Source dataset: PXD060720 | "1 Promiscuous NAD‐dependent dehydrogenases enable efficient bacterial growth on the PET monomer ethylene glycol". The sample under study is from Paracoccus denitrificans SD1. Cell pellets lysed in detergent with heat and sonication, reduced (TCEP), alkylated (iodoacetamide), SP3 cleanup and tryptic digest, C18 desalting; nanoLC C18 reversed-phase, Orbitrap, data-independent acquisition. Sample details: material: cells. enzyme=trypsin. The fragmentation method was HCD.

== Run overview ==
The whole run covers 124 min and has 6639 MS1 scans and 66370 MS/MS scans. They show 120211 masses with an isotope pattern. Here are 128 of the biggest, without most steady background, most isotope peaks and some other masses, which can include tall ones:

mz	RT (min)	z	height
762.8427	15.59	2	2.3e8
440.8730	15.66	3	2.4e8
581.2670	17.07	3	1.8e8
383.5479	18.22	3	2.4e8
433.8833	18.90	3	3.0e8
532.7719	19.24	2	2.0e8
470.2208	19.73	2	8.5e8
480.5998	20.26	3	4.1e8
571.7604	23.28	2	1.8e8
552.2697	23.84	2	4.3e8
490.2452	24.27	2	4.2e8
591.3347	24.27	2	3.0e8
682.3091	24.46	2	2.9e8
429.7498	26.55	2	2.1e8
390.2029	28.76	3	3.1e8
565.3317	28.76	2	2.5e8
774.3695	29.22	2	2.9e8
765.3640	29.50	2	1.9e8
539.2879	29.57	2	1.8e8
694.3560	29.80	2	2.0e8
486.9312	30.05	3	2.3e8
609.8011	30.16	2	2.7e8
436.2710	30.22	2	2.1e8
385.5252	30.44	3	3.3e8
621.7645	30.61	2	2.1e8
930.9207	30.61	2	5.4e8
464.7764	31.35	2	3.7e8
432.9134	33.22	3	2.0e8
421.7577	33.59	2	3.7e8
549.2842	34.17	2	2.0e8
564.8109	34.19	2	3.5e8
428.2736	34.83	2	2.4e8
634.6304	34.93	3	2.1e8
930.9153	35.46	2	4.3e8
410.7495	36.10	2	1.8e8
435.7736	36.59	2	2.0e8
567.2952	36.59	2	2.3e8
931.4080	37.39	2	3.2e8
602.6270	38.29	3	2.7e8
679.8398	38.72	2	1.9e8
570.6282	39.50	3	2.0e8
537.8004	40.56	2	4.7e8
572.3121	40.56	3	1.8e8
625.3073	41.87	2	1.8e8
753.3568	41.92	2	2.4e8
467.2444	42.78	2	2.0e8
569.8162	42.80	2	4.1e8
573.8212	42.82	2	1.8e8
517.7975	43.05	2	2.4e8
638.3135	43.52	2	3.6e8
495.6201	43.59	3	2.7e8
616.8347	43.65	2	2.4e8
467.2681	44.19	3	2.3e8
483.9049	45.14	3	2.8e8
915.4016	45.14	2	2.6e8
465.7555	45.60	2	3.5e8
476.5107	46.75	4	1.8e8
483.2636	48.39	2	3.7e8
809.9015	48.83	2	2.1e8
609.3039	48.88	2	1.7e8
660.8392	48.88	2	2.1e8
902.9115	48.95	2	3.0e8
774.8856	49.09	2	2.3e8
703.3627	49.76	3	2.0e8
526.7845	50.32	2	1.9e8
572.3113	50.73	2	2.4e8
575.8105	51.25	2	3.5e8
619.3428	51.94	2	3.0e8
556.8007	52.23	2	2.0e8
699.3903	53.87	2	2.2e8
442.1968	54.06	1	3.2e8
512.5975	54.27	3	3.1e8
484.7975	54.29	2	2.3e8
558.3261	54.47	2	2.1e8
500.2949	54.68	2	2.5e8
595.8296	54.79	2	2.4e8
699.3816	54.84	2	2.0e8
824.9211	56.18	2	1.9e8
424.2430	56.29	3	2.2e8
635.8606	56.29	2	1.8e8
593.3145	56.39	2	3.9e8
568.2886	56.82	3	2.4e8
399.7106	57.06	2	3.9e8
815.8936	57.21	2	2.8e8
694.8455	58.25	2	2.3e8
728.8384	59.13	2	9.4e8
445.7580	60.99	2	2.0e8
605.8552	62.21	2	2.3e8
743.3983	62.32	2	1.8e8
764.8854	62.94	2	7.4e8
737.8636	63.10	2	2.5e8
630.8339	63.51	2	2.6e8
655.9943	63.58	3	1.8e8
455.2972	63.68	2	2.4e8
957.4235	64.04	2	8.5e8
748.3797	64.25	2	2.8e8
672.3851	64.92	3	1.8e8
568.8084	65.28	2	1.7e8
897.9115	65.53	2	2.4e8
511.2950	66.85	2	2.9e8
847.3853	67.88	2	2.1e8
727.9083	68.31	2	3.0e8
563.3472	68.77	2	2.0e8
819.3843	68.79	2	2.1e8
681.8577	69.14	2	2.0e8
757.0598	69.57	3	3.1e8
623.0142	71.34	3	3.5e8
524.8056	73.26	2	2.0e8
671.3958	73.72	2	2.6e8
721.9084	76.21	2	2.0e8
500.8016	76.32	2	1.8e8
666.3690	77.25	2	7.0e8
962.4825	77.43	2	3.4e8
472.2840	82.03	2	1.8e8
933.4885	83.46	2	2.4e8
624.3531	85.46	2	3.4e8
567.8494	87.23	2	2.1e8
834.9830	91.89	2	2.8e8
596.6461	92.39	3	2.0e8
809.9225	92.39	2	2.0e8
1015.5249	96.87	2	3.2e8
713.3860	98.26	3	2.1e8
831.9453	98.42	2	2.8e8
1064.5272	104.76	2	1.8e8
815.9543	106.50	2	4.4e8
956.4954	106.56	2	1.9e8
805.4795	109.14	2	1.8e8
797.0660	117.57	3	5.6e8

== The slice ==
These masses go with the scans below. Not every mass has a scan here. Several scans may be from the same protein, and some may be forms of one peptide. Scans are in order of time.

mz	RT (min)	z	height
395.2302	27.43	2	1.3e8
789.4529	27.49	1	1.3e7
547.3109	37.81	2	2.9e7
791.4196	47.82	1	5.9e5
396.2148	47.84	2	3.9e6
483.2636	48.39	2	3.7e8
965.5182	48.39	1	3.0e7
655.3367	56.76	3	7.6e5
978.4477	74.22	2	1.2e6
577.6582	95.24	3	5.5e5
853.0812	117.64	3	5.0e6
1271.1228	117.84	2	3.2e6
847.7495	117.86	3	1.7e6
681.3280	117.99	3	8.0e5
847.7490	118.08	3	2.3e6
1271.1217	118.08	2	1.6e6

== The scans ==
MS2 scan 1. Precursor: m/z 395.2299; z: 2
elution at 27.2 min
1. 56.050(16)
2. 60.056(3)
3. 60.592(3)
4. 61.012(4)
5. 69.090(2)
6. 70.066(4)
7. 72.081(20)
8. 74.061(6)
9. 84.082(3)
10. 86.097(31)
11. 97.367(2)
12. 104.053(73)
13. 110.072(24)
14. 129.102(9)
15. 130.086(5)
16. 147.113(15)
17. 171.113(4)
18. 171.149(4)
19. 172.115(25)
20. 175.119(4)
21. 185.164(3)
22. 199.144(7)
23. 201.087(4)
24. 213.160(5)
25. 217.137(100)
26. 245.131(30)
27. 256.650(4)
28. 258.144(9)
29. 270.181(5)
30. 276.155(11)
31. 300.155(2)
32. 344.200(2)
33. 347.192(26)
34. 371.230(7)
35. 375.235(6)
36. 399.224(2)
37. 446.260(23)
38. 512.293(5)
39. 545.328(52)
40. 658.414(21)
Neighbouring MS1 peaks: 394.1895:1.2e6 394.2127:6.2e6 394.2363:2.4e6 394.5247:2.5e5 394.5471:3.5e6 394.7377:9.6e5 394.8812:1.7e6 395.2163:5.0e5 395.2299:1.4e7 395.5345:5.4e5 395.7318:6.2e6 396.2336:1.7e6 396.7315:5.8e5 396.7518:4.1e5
Matched peaks: 72.081 imm. V, 84.082 imm. K-NH3, 86.097 imm. L/I, 104.053 imm. M, 129.102 y1-H2O, 130.086 y1-NH3, 147.113 y1, 171.113 internal VA, 171.149 internal VV-CO, 185.164 internal LV-CO, 199.144 internal VV, 201.087 internal AE, 213.160 internal LV, 217.137 a2, 245.131 b2, 258.144 y2-H2O, 270.181 internal VVA, 276.155 y2, 300.155 internal VAE, 344.200 b3, 347.192 y3, 399.224 internal VVAE, 446.260 y4, 545.328 y5, 658.414 y6
Possible peptides:
1. MLVVAEK | secure, 99%

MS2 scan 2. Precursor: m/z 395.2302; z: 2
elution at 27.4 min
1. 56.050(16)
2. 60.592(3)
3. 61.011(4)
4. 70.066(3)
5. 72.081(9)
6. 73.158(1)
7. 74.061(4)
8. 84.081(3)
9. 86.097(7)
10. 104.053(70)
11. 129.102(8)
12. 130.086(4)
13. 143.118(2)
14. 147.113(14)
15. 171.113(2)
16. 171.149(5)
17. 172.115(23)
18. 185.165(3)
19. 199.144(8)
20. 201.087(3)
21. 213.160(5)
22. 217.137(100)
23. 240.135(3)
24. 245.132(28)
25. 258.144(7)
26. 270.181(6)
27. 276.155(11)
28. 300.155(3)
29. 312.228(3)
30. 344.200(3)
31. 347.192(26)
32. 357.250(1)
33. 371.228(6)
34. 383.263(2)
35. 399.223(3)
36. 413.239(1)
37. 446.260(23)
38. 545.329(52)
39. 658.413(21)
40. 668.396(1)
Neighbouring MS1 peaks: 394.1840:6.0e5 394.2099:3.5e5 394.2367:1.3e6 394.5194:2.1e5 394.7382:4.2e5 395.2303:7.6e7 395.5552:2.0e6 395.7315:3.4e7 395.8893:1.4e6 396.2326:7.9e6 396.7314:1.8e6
Same precursor as scan 1 and at about the same time. Recurring here: that scan's b2, b3, y1, y2, y3, y4, y5 and y6.
Matched peaks: 72.081 imm. V, 84.081 imm. K-NH3, 86.097 imm. L/I, 104.053 imm. M, 129.102 y1-H2O, 130.086 y1-NH3, 143.118 internal VA-CO, 147.113 y1, 171.113 internal VA, 171.149 internal VV-CO, 185.165 internal LV-CO, 199.144 internal VV, 201.087 internal AE, 213.160 internal LV, 217.137 a2, 245.132 b2, 258.144 y2-H2O, 270.181 internal VVA, 276.155 y2, 300.155 internal VAE, 312.228 internal LVV, 344.200 b3, 347.192 y3, 383.263 internal LVVA, 399.223 internal VVAE, 446.260 y4, 545.329 y5, 658.413 y6
Possible peptides:
1. MLVVAEK | secure, 99%

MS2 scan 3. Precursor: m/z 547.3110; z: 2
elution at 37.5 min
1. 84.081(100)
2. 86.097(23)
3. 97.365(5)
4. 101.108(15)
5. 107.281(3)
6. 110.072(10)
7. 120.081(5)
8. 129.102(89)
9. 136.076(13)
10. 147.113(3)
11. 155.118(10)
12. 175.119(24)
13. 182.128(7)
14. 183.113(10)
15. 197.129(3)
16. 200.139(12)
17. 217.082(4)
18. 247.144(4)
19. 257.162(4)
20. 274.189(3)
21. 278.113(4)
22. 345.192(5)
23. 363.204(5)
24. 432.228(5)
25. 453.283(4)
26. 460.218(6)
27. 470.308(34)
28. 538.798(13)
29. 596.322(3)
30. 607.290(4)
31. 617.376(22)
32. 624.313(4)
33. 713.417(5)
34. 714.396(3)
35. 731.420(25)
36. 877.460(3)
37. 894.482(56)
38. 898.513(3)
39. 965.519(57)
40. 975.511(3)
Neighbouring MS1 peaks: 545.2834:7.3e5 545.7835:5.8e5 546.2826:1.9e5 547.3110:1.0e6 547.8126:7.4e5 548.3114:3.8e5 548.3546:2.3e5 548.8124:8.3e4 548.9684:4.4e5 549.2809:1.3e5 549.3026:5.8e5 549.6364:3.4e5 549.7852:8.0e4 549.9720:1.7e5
Matched peaks: 84.081 imm. K-NH3, 101.108 a1, 120.081 imm. F, 136.076 imm. Y, 175.119 y1, 182.128 b2-H2O, 183.113 b2-NH3, 197.129 internal PV, 200.139 b2, 257.162 y2-NH3, 274.189 y2, 278.113 internal YN, 345.192 b3-H2O, 363.204 b3, 453.283 y4-NH3, 460.218 b4-NH3, 470.308 y4, 538.798 parent-NH3^2+, 596.322 a5, 607.290 b5-NH3, 617.376 y5, 624.313 b5, 714.396 y6-NH3, 731.420 y6, 877.460 y7-NH3, 894.482 y7, 965.519 y8
Possible peptides:
1. KAYNFPVVR | secure, 99%

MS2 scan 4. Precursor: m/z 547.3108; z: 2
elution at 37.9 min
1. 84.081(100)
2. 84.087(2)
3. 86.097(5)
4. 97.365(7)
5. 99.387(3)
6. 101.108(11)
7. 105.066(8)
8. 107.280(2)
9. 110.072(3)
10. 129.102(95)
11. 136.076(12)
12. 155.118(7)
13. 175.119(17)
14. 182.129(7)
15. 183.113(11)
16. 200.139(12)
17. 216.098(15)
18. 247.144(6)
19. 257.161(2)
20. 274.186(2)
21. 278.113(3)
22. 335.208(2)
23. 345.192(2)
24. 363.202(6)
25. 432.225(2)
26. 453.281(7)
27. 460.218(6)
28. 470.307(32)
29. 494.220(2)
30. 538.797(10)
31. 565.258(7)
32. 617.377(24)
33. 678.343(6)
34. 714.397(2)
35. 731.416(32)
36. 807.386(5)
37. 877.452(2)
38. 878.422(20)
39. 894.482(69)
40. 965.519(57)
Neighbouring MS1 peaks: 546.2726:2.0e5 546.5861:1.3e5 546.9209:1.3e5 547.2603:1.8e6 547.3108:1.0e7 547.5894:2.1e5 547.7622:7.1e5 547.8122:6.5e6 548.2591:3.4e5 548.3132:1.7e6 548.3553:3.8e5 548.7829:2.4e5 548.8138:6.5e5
Same precursor as scan 3 and at about the same time. The peaks in common include that scan's b3, y1, y2, y4, y5, y6, y7 and y8.
Matched peaks: 84.081 imm. K-NH3, 101.108 a1, 136.076 imm. Y, 175.119 y1, 182.129 b2-H2O, 183.113 b2-NH3, 200.139 b2, 257.161 y2-NH3, 274.186 y2, 278.113 internal YN, 335.208 a3, 345.192 b3-H2O, 363.202 b3, 453.281 y4-NH3, 460.218 b4-NH3, 470.307 y4, 538.797 parent-NH3^2+, 617.377 y5, 714.397 y6-NH3, 731.416 y6, 877.452 y7-NH3, 894.482 y7, 965.519 y8
Possible peptides:
1. KAYNFPVVR | secure, 99%
Likely interfering peptide: SQAELAGMMR (2+, m/z 547.26): 216.098 b2, 494.220 y4, 565.258 y5, 678.343 y6, 807.386 y7, 878.422 y8

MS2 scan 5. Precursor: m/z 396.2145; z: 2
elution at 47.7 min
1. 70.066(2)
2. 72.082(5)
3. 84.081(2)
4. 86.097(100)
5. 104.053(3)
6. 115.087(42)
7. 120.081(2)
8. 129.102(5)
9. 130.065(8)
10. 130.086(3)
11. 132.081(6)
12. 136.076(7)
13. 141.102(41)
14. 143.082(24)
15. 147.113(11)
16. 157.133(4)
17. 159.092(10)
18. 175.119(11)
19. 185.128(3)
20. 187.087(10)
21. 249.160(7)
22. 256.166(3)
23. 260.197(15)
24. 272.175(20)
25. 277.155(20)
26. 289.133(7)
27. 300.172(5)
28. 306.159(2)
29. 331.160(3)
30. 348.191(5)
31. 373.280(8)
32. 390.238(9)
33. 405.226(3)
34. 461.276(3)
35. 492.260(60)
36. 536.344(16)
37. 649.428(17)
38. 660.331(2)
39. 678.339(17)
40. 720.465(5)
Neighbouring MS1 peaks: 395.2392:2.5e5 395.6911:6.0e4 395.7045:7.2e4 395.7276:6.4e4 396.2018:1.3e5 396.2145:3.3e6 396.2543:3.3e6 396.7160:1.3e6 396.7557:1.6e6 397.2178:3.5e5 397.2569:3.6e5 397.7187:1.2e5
Matched peaks: 72.082 imm. V, 86.097 imm. L/I, 104.053 imm. M, 115.087 a2, 143.082 b2, 175.119 y1, 256.166 b3, 289.133 y2-NH3, 306.159 y2, 405.226 y3
Possible peptides:
1. AAIMVMR | probable, 90%
Likely interfering peptide: AALYIIK (2+, m/z 396.25): 147.113 y1, 260.197 y2, 373.280 y3, 536.344 y4, 649.428 y5, 720.465 y6

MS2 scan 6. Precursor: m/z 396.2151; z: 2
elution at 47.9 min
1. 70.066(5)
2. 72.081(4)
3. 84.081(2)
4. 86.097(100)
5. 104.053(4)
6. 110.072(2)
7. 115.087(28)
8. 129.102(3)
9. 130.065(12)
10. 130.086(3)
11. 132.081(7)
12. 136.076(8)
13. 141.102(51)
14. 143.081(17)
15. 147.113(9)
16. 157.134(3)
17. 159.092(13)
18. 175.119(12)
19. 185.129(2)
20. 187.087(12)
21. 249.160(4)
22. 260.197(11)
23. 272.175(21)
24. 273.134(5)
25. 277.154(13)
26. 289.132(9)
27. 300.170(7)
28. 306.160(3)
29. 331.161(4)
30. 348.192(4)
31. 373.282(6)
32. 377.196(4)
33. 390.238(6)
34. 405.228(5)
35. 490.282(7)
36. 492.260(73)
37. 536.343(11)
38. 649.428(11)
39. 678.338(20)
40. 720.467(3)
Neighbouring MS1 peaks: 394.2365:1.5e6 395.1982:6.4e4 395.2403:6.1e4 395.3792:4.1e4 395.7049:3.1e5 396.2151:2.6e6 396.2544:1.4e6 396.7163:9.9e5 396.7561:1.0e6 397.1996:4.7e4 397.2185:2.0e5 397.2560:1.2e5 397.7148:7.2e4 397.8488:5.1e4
The same precursor as scan 5 and at about the same time. Recurring here: that scan's b2, y1, y2 and y3.
Matched peaks: 72.081 imm. V, 86.097 imm. L/I, 104.053 imm. M, 115.087 a2, 143.081 b2, 175.119 y1, 289.132 y2-NH3, 306.160 y2, 405.228 y3
Possible peptides:
1. AAIMVMR | probable, 95%
Likely interfering peptide: AALYIIK (2+, m/z 396.25): 147.113 y1, 260.197 y2, 373.282 y3, 536.343 y4, 649.428 y5, 720.467 y6

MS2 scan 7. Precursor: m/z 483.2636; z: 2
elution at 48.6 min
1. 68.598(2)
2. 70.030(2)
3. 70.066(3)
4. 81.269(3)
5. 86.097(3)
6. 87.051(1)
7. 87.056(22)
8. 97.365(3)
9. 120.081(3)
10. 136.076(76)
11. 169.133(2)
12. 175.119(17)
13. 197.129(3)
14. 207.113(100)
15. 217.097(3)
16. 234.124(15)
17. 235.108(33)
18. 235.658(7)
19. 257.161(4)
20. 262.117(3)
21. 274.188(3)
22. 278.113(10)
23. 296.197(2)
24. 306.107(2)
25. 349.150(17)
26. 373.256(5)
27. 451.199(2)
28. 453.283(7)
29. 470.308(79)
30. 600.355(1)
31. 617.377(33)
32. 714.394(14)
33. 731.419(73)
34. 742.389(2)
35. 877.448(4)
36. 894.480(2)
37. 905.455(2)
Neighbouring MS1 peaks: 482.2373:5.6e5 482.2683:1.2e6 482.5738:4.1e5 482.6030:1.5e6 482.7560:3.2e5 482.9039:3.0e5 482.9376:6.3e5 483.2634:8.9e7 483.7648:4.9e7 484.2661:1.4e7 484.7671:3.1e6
Relative to scan 4, this peptide measures about 128.09 Da lighter. Shared peaks include scan 4's y1, y2, y4, y5, y6 and y7. Moved by the same mass: scan 4's b3 to 235.108 (b2 here).
Matched peaks: 70.066 imm. P, 87.056 imm. N, 120.081 imm. F, 136.076 imm. Y, 169.133 internal PV-CO, 175.119 y1, 197.129 internal PV, 207.113 a2, 217.097 b2-H2O, 234.124 internal NF-CO, 235.108 b2, 235.658 y4^2+, 257.161 y2-NH3, 262.117 internal NF, 274.188 y2, 278.113 internal YN, 296.197 internal PVV, 349.150 b3, 373.256 y3, 453.283 y4-NH3, 470.308 y4, 600.355 y5-NH3, 617.377 y5, 714.394 y6-NH3, 731.419 y6, 877.448 y7-NH3, 894.480 y7
Possible peptides:
1. AYNFPVVR | secure, 99%

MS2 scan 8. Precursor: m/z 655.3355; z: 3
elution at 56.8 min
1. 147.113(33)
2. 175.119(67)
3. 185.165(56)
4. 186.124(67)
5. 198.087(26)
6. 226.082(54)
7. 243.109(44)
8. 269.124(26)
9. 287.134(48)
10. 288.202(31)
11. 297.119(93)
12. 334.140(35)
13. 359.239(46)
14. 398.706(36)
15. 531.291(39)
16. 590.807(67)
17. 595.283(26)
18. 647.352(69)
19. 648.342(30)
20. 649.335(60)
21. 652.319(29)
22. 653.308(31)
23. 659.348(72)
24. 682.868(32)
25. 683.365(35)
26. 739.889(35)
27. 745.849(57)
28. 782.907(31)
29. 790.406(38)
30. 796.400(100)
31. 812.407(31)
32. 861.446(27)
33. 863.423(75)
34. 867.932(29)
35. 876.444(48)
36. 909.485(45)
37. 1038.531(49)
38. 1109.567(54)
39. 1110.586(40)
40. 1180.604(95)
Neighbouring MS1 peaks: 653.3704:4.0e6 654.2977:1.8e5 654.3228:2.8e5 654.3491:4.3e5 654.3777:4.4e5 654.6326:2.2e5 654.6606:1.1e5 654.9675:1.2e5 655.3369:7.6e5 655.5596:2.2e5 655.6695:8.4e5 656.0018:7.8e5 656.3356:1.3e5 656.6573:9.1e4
Matched peaks: 175.119 y1, 226.082 b2-NH3, 243.109 b2, 269.124 internal ATN-H2O, 287.134 internal ATN, 297.119 b3-NH3, 359.239 y3, 398.706 y7^2+, 531.291 y5, 590.807 y11^2+, 647.352 y12^2+, 649.335 parent-H2O^3+, 653.308 b7-H2O, 659.348 y6, 682.868 y13^2+, 683.365 y13^2+ iso1, 739.889 y14^2+, 790.406 y15^2+, 796.400 y7, 861.446 y17^2+, 909.485 y8, 1038.531 y9, 1109.567 y10, 1180.604 y11
Possible peptides:
1. QNAATNAIAAELHQGDLAR | secure, 99%

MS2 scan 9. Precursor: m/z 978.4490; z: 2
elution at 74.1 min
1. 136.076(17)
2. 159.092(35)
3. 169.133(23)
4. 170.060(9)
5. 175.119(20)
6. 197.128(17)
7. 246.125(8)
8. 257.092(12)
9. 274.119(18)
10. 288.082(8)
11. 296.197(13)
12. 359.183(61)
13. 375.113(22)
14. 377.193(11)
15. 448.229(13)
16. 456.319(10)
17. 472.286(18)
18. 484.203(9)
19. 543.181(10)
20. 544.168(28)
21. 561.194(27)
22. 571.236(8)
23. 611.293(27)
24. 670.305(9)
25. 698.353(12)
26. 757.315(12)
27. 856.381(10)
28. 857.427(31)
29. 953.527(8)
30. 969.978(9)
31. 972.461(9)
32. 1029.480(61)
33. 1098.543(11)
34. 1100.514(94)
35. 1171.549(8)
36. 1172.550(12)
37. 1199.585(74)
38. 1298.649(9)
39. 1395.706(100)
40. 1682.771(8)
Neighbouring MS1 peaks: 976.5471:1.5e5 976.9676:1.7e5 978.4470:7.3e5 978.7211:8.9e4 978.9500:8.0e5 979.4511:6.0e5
Matched peaks: no assignments
Possible peptides: no confident match

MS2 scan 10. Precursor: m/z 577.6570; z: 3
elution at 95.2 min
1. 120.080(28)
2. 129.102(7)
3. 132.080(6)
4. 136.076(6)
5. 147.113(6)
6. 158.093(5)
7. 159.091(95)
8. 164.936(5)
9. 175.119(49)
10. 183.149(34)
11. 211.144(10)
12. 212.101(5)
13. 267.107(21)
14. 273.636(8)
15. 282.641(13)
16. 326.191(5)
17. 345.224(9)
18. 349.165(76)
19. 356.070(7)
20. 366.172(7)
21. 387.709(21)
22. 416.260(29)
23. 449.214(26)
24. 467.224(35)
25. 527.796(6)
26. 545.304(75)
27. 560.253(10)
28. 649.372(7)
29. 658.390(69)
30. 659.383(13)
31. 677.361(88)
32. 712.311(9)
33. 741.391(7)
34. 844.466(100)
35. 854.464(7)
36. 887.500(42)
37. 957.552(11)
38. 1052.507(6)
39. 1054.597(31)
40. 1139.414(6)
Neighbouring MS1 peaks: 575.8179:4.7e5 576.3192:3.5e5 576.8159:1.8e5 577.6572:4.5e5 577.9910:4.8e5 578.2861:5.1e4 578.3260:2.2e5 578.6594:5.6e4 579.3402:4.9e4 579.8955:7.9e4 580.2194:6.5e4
Matched peaks: 158.093 y1-NH3, 159.091 imm. W, 175.119 y1, 183.149 internal PL-CO, 211.144 internal PL, 267.107 b2, 273.636 b5-H2O^2+, 282.641 b5^2+, 345.224 y3, 366.172 b3, 387.709 b7^2+, 416.260 y4, 449.214 b4-H2O, 467.224 b4, 527.796 y9^2+, 545.304 y5, 658.390 y6, 677.361 b6, 844.466 y7, 887.500 b8, 957.552 y8, 1054.597 y9
Possible peptides:
1. HEVTPLPLWIEAGLR | secure, 99%

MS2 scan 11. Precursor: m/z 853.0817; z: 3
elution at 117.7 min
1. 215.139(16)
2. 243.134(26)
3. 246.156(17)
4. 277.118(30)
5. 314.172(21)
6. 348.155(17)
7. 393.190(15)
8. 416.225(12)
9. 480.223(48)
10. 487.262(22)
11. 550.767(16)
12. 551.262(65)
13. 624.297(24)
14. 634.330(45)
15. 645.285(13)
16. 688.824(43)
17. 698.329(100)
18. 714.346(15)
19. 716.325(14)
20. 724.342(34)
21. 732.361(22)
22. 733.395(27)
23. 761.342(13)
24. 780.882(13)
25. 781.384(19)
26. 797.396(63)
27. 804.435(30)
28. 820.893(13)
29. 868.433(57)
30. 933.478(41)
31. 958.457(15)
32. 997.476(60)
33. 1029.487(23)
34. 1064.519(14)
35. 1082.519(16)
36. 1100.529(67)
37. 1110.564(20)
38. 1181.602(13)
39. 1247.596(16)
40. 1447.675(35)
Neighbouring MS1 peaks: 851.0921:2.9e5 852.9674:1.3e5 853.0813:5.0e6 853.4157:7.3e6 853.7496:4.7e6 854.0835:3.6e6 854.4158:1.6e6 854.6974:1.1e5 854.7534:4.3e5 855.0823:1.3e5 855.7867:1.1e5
Matched peaks: 215.139 a2, 243.134 b2, 246.156 y2, 277.118 internal FE, 314.172 b3, 348.155 internal AFE, 393.190 y3, 416.225 y4-CH4SO, 480.223 y4, 487.262 y5-CH4SO, 551.262 y5, 634.330 y6-CH4SO, 645.285 internal PEAAFE, 698.329 y6, 714.346 b7-H2O, 732.361 b7, 733.395 y7-CH4SO, 797.396 y7, 804.435 y8-CH4SO, 868.433 y8, 933.478 y9-CH4SO, 958.457 b9, 997.476 y9, 1029.487 b10, 1082.519 b11-H2O, 1100.529 b11, 1110.564 y10, 1181.602 y11, 1247.596 b12, 1447.675 b14
Possible peptides:
1. EIAGLM[Oxidation]TPEAAFEAIEAVFASM[Oxidation]AR | secure, 98%

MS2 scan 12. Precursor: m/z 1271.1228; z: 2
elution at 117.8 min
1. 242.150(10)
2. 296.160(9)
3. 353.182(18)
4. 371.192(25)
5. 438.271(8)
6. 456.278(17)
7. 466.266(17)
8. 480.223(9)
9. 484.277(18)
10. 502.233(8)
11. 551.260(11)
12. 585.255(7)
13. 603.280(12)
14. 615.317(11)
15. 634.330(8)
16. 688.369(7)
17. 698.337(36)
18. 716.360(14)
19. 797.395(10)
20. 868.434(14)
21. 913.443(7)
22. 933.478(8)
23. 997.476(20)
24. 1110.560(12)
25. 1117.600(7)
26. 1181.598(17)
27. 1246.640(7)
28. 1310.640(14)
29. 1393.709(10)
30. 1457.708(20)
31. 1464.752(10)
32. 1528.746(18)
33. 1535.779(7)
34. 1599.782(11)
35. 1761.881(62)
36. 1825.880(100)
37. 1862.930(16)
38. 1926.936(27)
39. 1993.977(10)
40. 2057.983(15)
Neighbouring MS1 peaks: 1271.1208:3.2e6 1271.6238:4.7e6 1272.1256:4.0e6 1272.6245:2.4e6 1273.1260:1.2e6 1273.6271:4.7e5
Against scan 11, the neutral mass is about 15.99 Da lighter. Shared peaks include that scan's y4, y5, y7, y8, y9, y10 and y11. Shifted by that mass: that scan's b7 to 716.360.
Matched peaks: 242.150 internal IAG, 296.160 b3-H2O, 353.182 b4-H2O, 371.192 b4, 456.278 a5, 466.266 b5-H2O, 480.223 y4, 484.277 b5, 551.260 y5, 615.317 b6, 634.330 y6-CH4SO, 688.369 a7, 716.360 b7, 797.395 y7, 868.434 y8, 913.443 y17^2+, 933.478 y9-CH4SO, 997.476 y9, 1110.560 y10, 1117.600 y11-CH4SO, 1181.598 y11, 1246.640 y12-CH4SO, 1310.640 y12, 1393.709 y13-CH4SO, 1457.708 y13, 1464.752 y14-CH4SO, 1528.746 y14, 1535.779 y15-CH4SO, 1599.782 y15, 1761.881 y17-CH4SO, 1825.880 y17, 1862.930 y18-CH4SO, 1926.936 y18, 1993.977 y19-CH4SO, 2057.983 y19
Possible peptides:
1. EIAGLMTPEAAFEAIEAVFASM[Oxidation]AR | secure, 99%

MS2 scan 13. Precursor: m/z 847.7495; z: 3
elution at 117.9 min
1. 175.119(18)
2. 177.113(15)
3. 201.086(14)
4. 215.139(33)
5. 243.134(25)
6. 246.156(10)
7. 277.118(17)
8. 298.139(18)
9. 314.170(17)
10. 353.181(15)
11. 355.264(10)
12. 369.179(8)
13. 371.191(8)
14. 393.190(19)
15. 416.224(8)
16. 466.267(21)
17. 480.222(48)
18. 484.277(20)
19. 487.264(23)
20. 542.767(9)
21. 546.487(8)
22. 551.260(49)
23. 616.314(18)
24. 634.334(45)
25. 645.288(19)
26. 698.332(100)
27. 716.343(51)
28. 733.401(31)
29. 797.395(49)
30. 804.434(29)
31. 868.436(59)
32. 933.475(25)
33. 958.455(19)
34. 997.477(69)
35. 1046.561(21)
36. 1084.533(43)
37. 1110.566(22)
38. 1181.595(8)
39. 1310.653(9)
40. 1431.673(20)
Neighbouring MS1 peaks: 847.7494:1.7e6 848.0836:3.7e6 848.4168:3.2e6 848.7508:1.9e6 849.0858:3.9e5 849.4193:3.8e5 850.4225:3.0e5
Same neutral mass as scan 12, in a different charge state and at about the same time. Recurring here: scan 12's y4, y5, y7, y8, y9, y10, y11 and y12.
Matched peaks: 175.119 y1, 201.086 internal EA, 215.139 a2, 243.134 b2, 246.156 y2, 277.118 internal FE, 298.139 internal PEA, 314.170 b3, 353.181 b4-H2O, 369.179 internal PEAA, 371.191 b4, 393.190 y3, 416.224 y4-CH4SO, 466.267 b5-H2O, 480.222 y4, 484.277 b5, 487.264 y5-CH4SO, 551.260 y5, 634.334 y6-CH4SO, 645.288 internal PEAAFE, 698.332 y6, 733.401 y7-CH4SO, 797.395 y7, 804.434 y8-CH4SO, 868.436 y8, 933.475 y9-CH4SO, 997.477 y9, 1046.561 y10-CH4SO, 1084.533 b11, 1110.566 y10, 1181.595 y11, 1310.653 y12, 1431.673 b14
Possible peptides:
1. EIAGLMTPEAAFEAIEAVFASM[Oxidation]AR | secure, 99%

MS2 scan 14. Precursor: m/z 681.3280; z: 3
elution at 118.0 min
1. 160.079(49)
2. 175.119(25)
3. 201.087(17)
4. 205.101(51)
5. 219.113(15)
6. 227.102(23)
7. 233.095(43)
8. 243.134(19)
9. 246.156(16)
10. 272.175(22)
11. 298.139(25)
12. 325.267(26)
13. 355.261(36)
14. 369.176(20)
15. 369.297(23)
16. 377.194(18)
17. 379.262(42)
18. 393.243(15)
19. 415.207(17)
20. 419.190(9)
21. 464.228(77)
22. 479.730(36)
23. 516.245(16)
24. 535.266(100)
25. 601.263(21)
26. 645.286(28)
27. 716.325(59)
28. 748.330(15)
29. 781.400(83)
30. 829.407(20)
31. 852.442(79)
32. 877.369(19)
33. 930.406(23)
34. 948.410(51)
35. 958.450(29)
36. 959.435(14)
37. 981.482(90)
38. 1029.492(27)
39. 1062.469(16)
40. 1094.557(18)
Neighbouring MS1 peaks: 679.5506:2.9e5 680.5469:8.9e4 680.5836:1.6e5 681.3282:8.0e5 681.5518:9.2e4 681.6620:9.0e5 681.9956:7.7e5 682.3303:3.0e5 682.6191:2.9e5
Matched peaks: 175.119 y1, 201.087 internal EA, 205.101 a2, 219.113 internal AF, 227.102 internal PE, 233.095 b2, 243.134 internal IE, 246.156 y2, 298.139 internal PEA, 369.176 internal PEAA, 377.194 y3, 419.190 internal EAAF, 464.228 y4, 516.245 internal PEAAF, 535.266 y5, 601.263 b6, 645.286 internal PEAAFE, 748.330 b7, 781.400 y7, 852.442 y8, 877.369 b8, 930.406 b9-H2O, 948.410 b9, 981.482 y9, 1094.557 y10
Possible peptides:
1. MTPEAAFEAIEAVFASMAR | secure, 99%

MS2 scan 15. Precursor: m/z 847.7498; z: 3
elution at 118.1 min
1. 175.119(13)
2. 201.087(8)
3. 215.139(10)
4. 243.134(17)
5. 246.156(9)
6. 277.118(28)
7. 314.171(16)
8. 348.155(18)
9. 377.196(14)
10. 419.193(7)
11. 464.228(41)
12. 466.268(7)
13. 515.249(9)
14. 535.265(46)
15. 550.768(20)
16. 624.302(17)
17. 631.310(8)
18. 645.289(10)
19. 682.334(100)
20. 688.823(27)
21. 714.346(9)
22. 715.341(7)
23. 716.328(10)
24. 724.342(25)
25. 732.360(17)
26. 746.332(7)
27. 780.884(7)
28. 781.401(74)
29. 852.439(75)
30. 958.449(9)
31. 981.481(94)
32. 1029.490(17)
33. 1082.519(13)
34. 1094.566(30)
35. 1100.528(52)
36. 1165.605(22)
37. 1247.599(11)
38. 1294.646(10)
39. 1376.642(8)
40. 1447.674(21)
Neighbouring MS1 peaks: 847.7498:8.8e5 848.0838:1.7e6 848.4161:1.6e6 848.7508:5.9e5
Same precursor as scan 13 and at about the same time. A modification may sit on another residue here, which would move the fragments between the two sites. Shared peaks include that scan's b2, b3, y1 and y2.
Matched peaks: 175.119 y1, 201.087 internal EA, 215.139 a2, 243.134 b2, 246.156 y2, 277.118 internal FE, 314.171 b3, 348.155 internal AFE, 377.196 y3, 419.193 internal GLM[Oxidation]T, 464.228 y4, 466.268 b5-H2O, 535.265 y5, 631.310 b6, 645.289 internal PEAAFE, 682.334 y6, 714.346 b7-H2O, 732.360 b7, 781.401 y7, 852.439 y8, 958.449 b9, 981.481 y9, 1029.490 b10, 1082.519 b11-H2O, 1094.566 y10, 1100.528 b11, 1165.605 y11, 1247.599 b12, 1294.646 y12, 1376.642 b13, 1447.674 b14
Possible peptides:
1. EIAGLM[Oxidation]TPEAAFEAIEAVFASMAR | secure, 99%

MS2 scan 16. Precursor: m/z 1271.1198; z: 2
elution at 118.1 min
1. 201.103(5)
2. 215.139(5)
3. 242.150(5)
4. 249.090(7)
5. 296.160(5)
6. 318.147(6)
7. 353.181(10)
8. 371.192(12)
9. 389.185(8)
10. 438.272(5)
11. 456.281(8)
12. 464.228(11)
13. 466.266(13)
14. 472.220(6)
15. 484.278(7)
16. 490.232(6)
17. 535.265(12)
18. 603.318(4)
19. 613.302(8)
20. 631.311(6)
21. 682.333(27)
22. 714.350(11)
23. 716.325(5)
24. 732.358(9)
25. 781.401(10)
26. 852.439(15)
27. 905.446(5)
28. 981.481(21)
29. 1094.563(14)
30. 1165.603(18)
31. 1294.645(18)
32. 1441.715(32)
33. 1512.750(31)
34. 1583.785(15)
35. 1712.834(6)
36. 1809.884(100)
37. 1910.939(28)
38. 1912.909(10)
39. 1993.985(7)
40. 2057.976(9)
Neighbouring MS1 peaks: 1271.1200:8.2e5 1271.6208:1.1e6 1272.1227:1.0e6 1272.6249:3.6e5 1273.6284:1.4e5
The same neutral mass as scan 15, at another charge and at about the same time. The peaks in common include that scan's y5, y6, y7, y8, y9, y10, y11 and y12.
Matched peaks: 215.139 a2, 242.150 internal IAG, 249.090 internal M[Oxidation]T, 296.160 b3-H2O, 318.147 internal GLM[Oxidation], 353.181 b4-H2O, 371.192 b4, 389.185 internal AGLM[Oxidation], 456.281 a5, 464.228 y4, 466.266 b5-H2O, 484.278 b5, 535.265 y5, 603.318 a6, 613.302 b6-H2O, 631.311 b6, 682.333 y6, 714.350 b7-H2O, 732.358 b7, 781.401 y7, 852.439 y8, 905.446 y17^2+, 981.481 y9, 1094.563 y10, 1165.603 y11, 1294.645 y12, 1441.715 y13, 1512.750 y14, 1583.785 y15, 1712.834 y16, 1809.884 y17, 1910.939 y18, 2057.976 y19
Possible peptides:
1. EIAGLM[Oxidation]TPEAAFEAIEAVFASMAR | secure, 99%

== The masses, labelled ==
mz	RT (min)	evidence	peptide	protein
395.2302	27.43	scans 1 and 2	MLVVAEK	bhcD
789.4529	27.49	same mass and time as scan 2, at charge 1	MLVVAEK	bhcD
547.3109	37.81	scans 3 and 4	KAYNFPVVR	bhcD
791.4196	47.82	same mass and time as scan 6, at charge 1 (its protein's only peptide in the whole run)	AAIMVMR	Protein CR006 P-loop domain-containing protein (A1B7A7) (rests on one peptide)
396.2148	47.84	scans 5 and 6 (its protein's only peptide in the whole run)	AAIMVMR	Protein CR006 P-loop domain-containing protein (A1B7A7) (rests on one peptide)
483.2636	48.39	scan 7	AYNFPVVR	bhcD
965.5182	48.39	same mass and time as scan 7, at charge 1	AYNFPVVR	bhcD
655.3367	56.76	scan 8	QNAATNAIAAELHQGDLAR	Methyltransferase small (A1B3M7)
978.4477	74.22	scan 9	not assigned	-
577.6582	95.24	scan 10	HEVTPLPLWIEAGLR	Methyltransferase small (A1B3M7)
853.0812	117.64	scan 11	EIAGLM[Oxidation]TPEAAFEAIEAVFASM[Oxidation]AR	bhcD
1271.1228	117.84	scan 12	EIAGLMTPEAAFEAIEAVFASM[Oxidation]AR	bhcD
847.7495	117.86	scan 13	EIAGLMTPEAAFEAIEAVFASM[Oxidation]AR	bhcD
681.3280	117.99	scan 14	MTPEAAFEAIEAVFASMAR	bhcD
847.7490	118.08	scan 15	EIAGLM[Oxidation]TPEAAFEAIEAVFASMAR	bhcD
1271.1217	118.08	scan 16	EIAGLM[Oxidation]TPEAAFEAIEAVFASMAR	bhcD

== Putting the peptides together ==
- Scans 1, 2, 3, 4, 7, 11, 12, 13, 14, 15 and 16: 5 peptides of Iminosuccinate reductase (bhcD, A1B8Z0). These scans cover residues 1-31 and 33-41 of its 320 residues.
- Scans 8 and 10: 2 peptides of Methyltransferase small (Pden_2029, A1B3M7). These scans cover residues 82-100 and 136-150 of its 252 residues.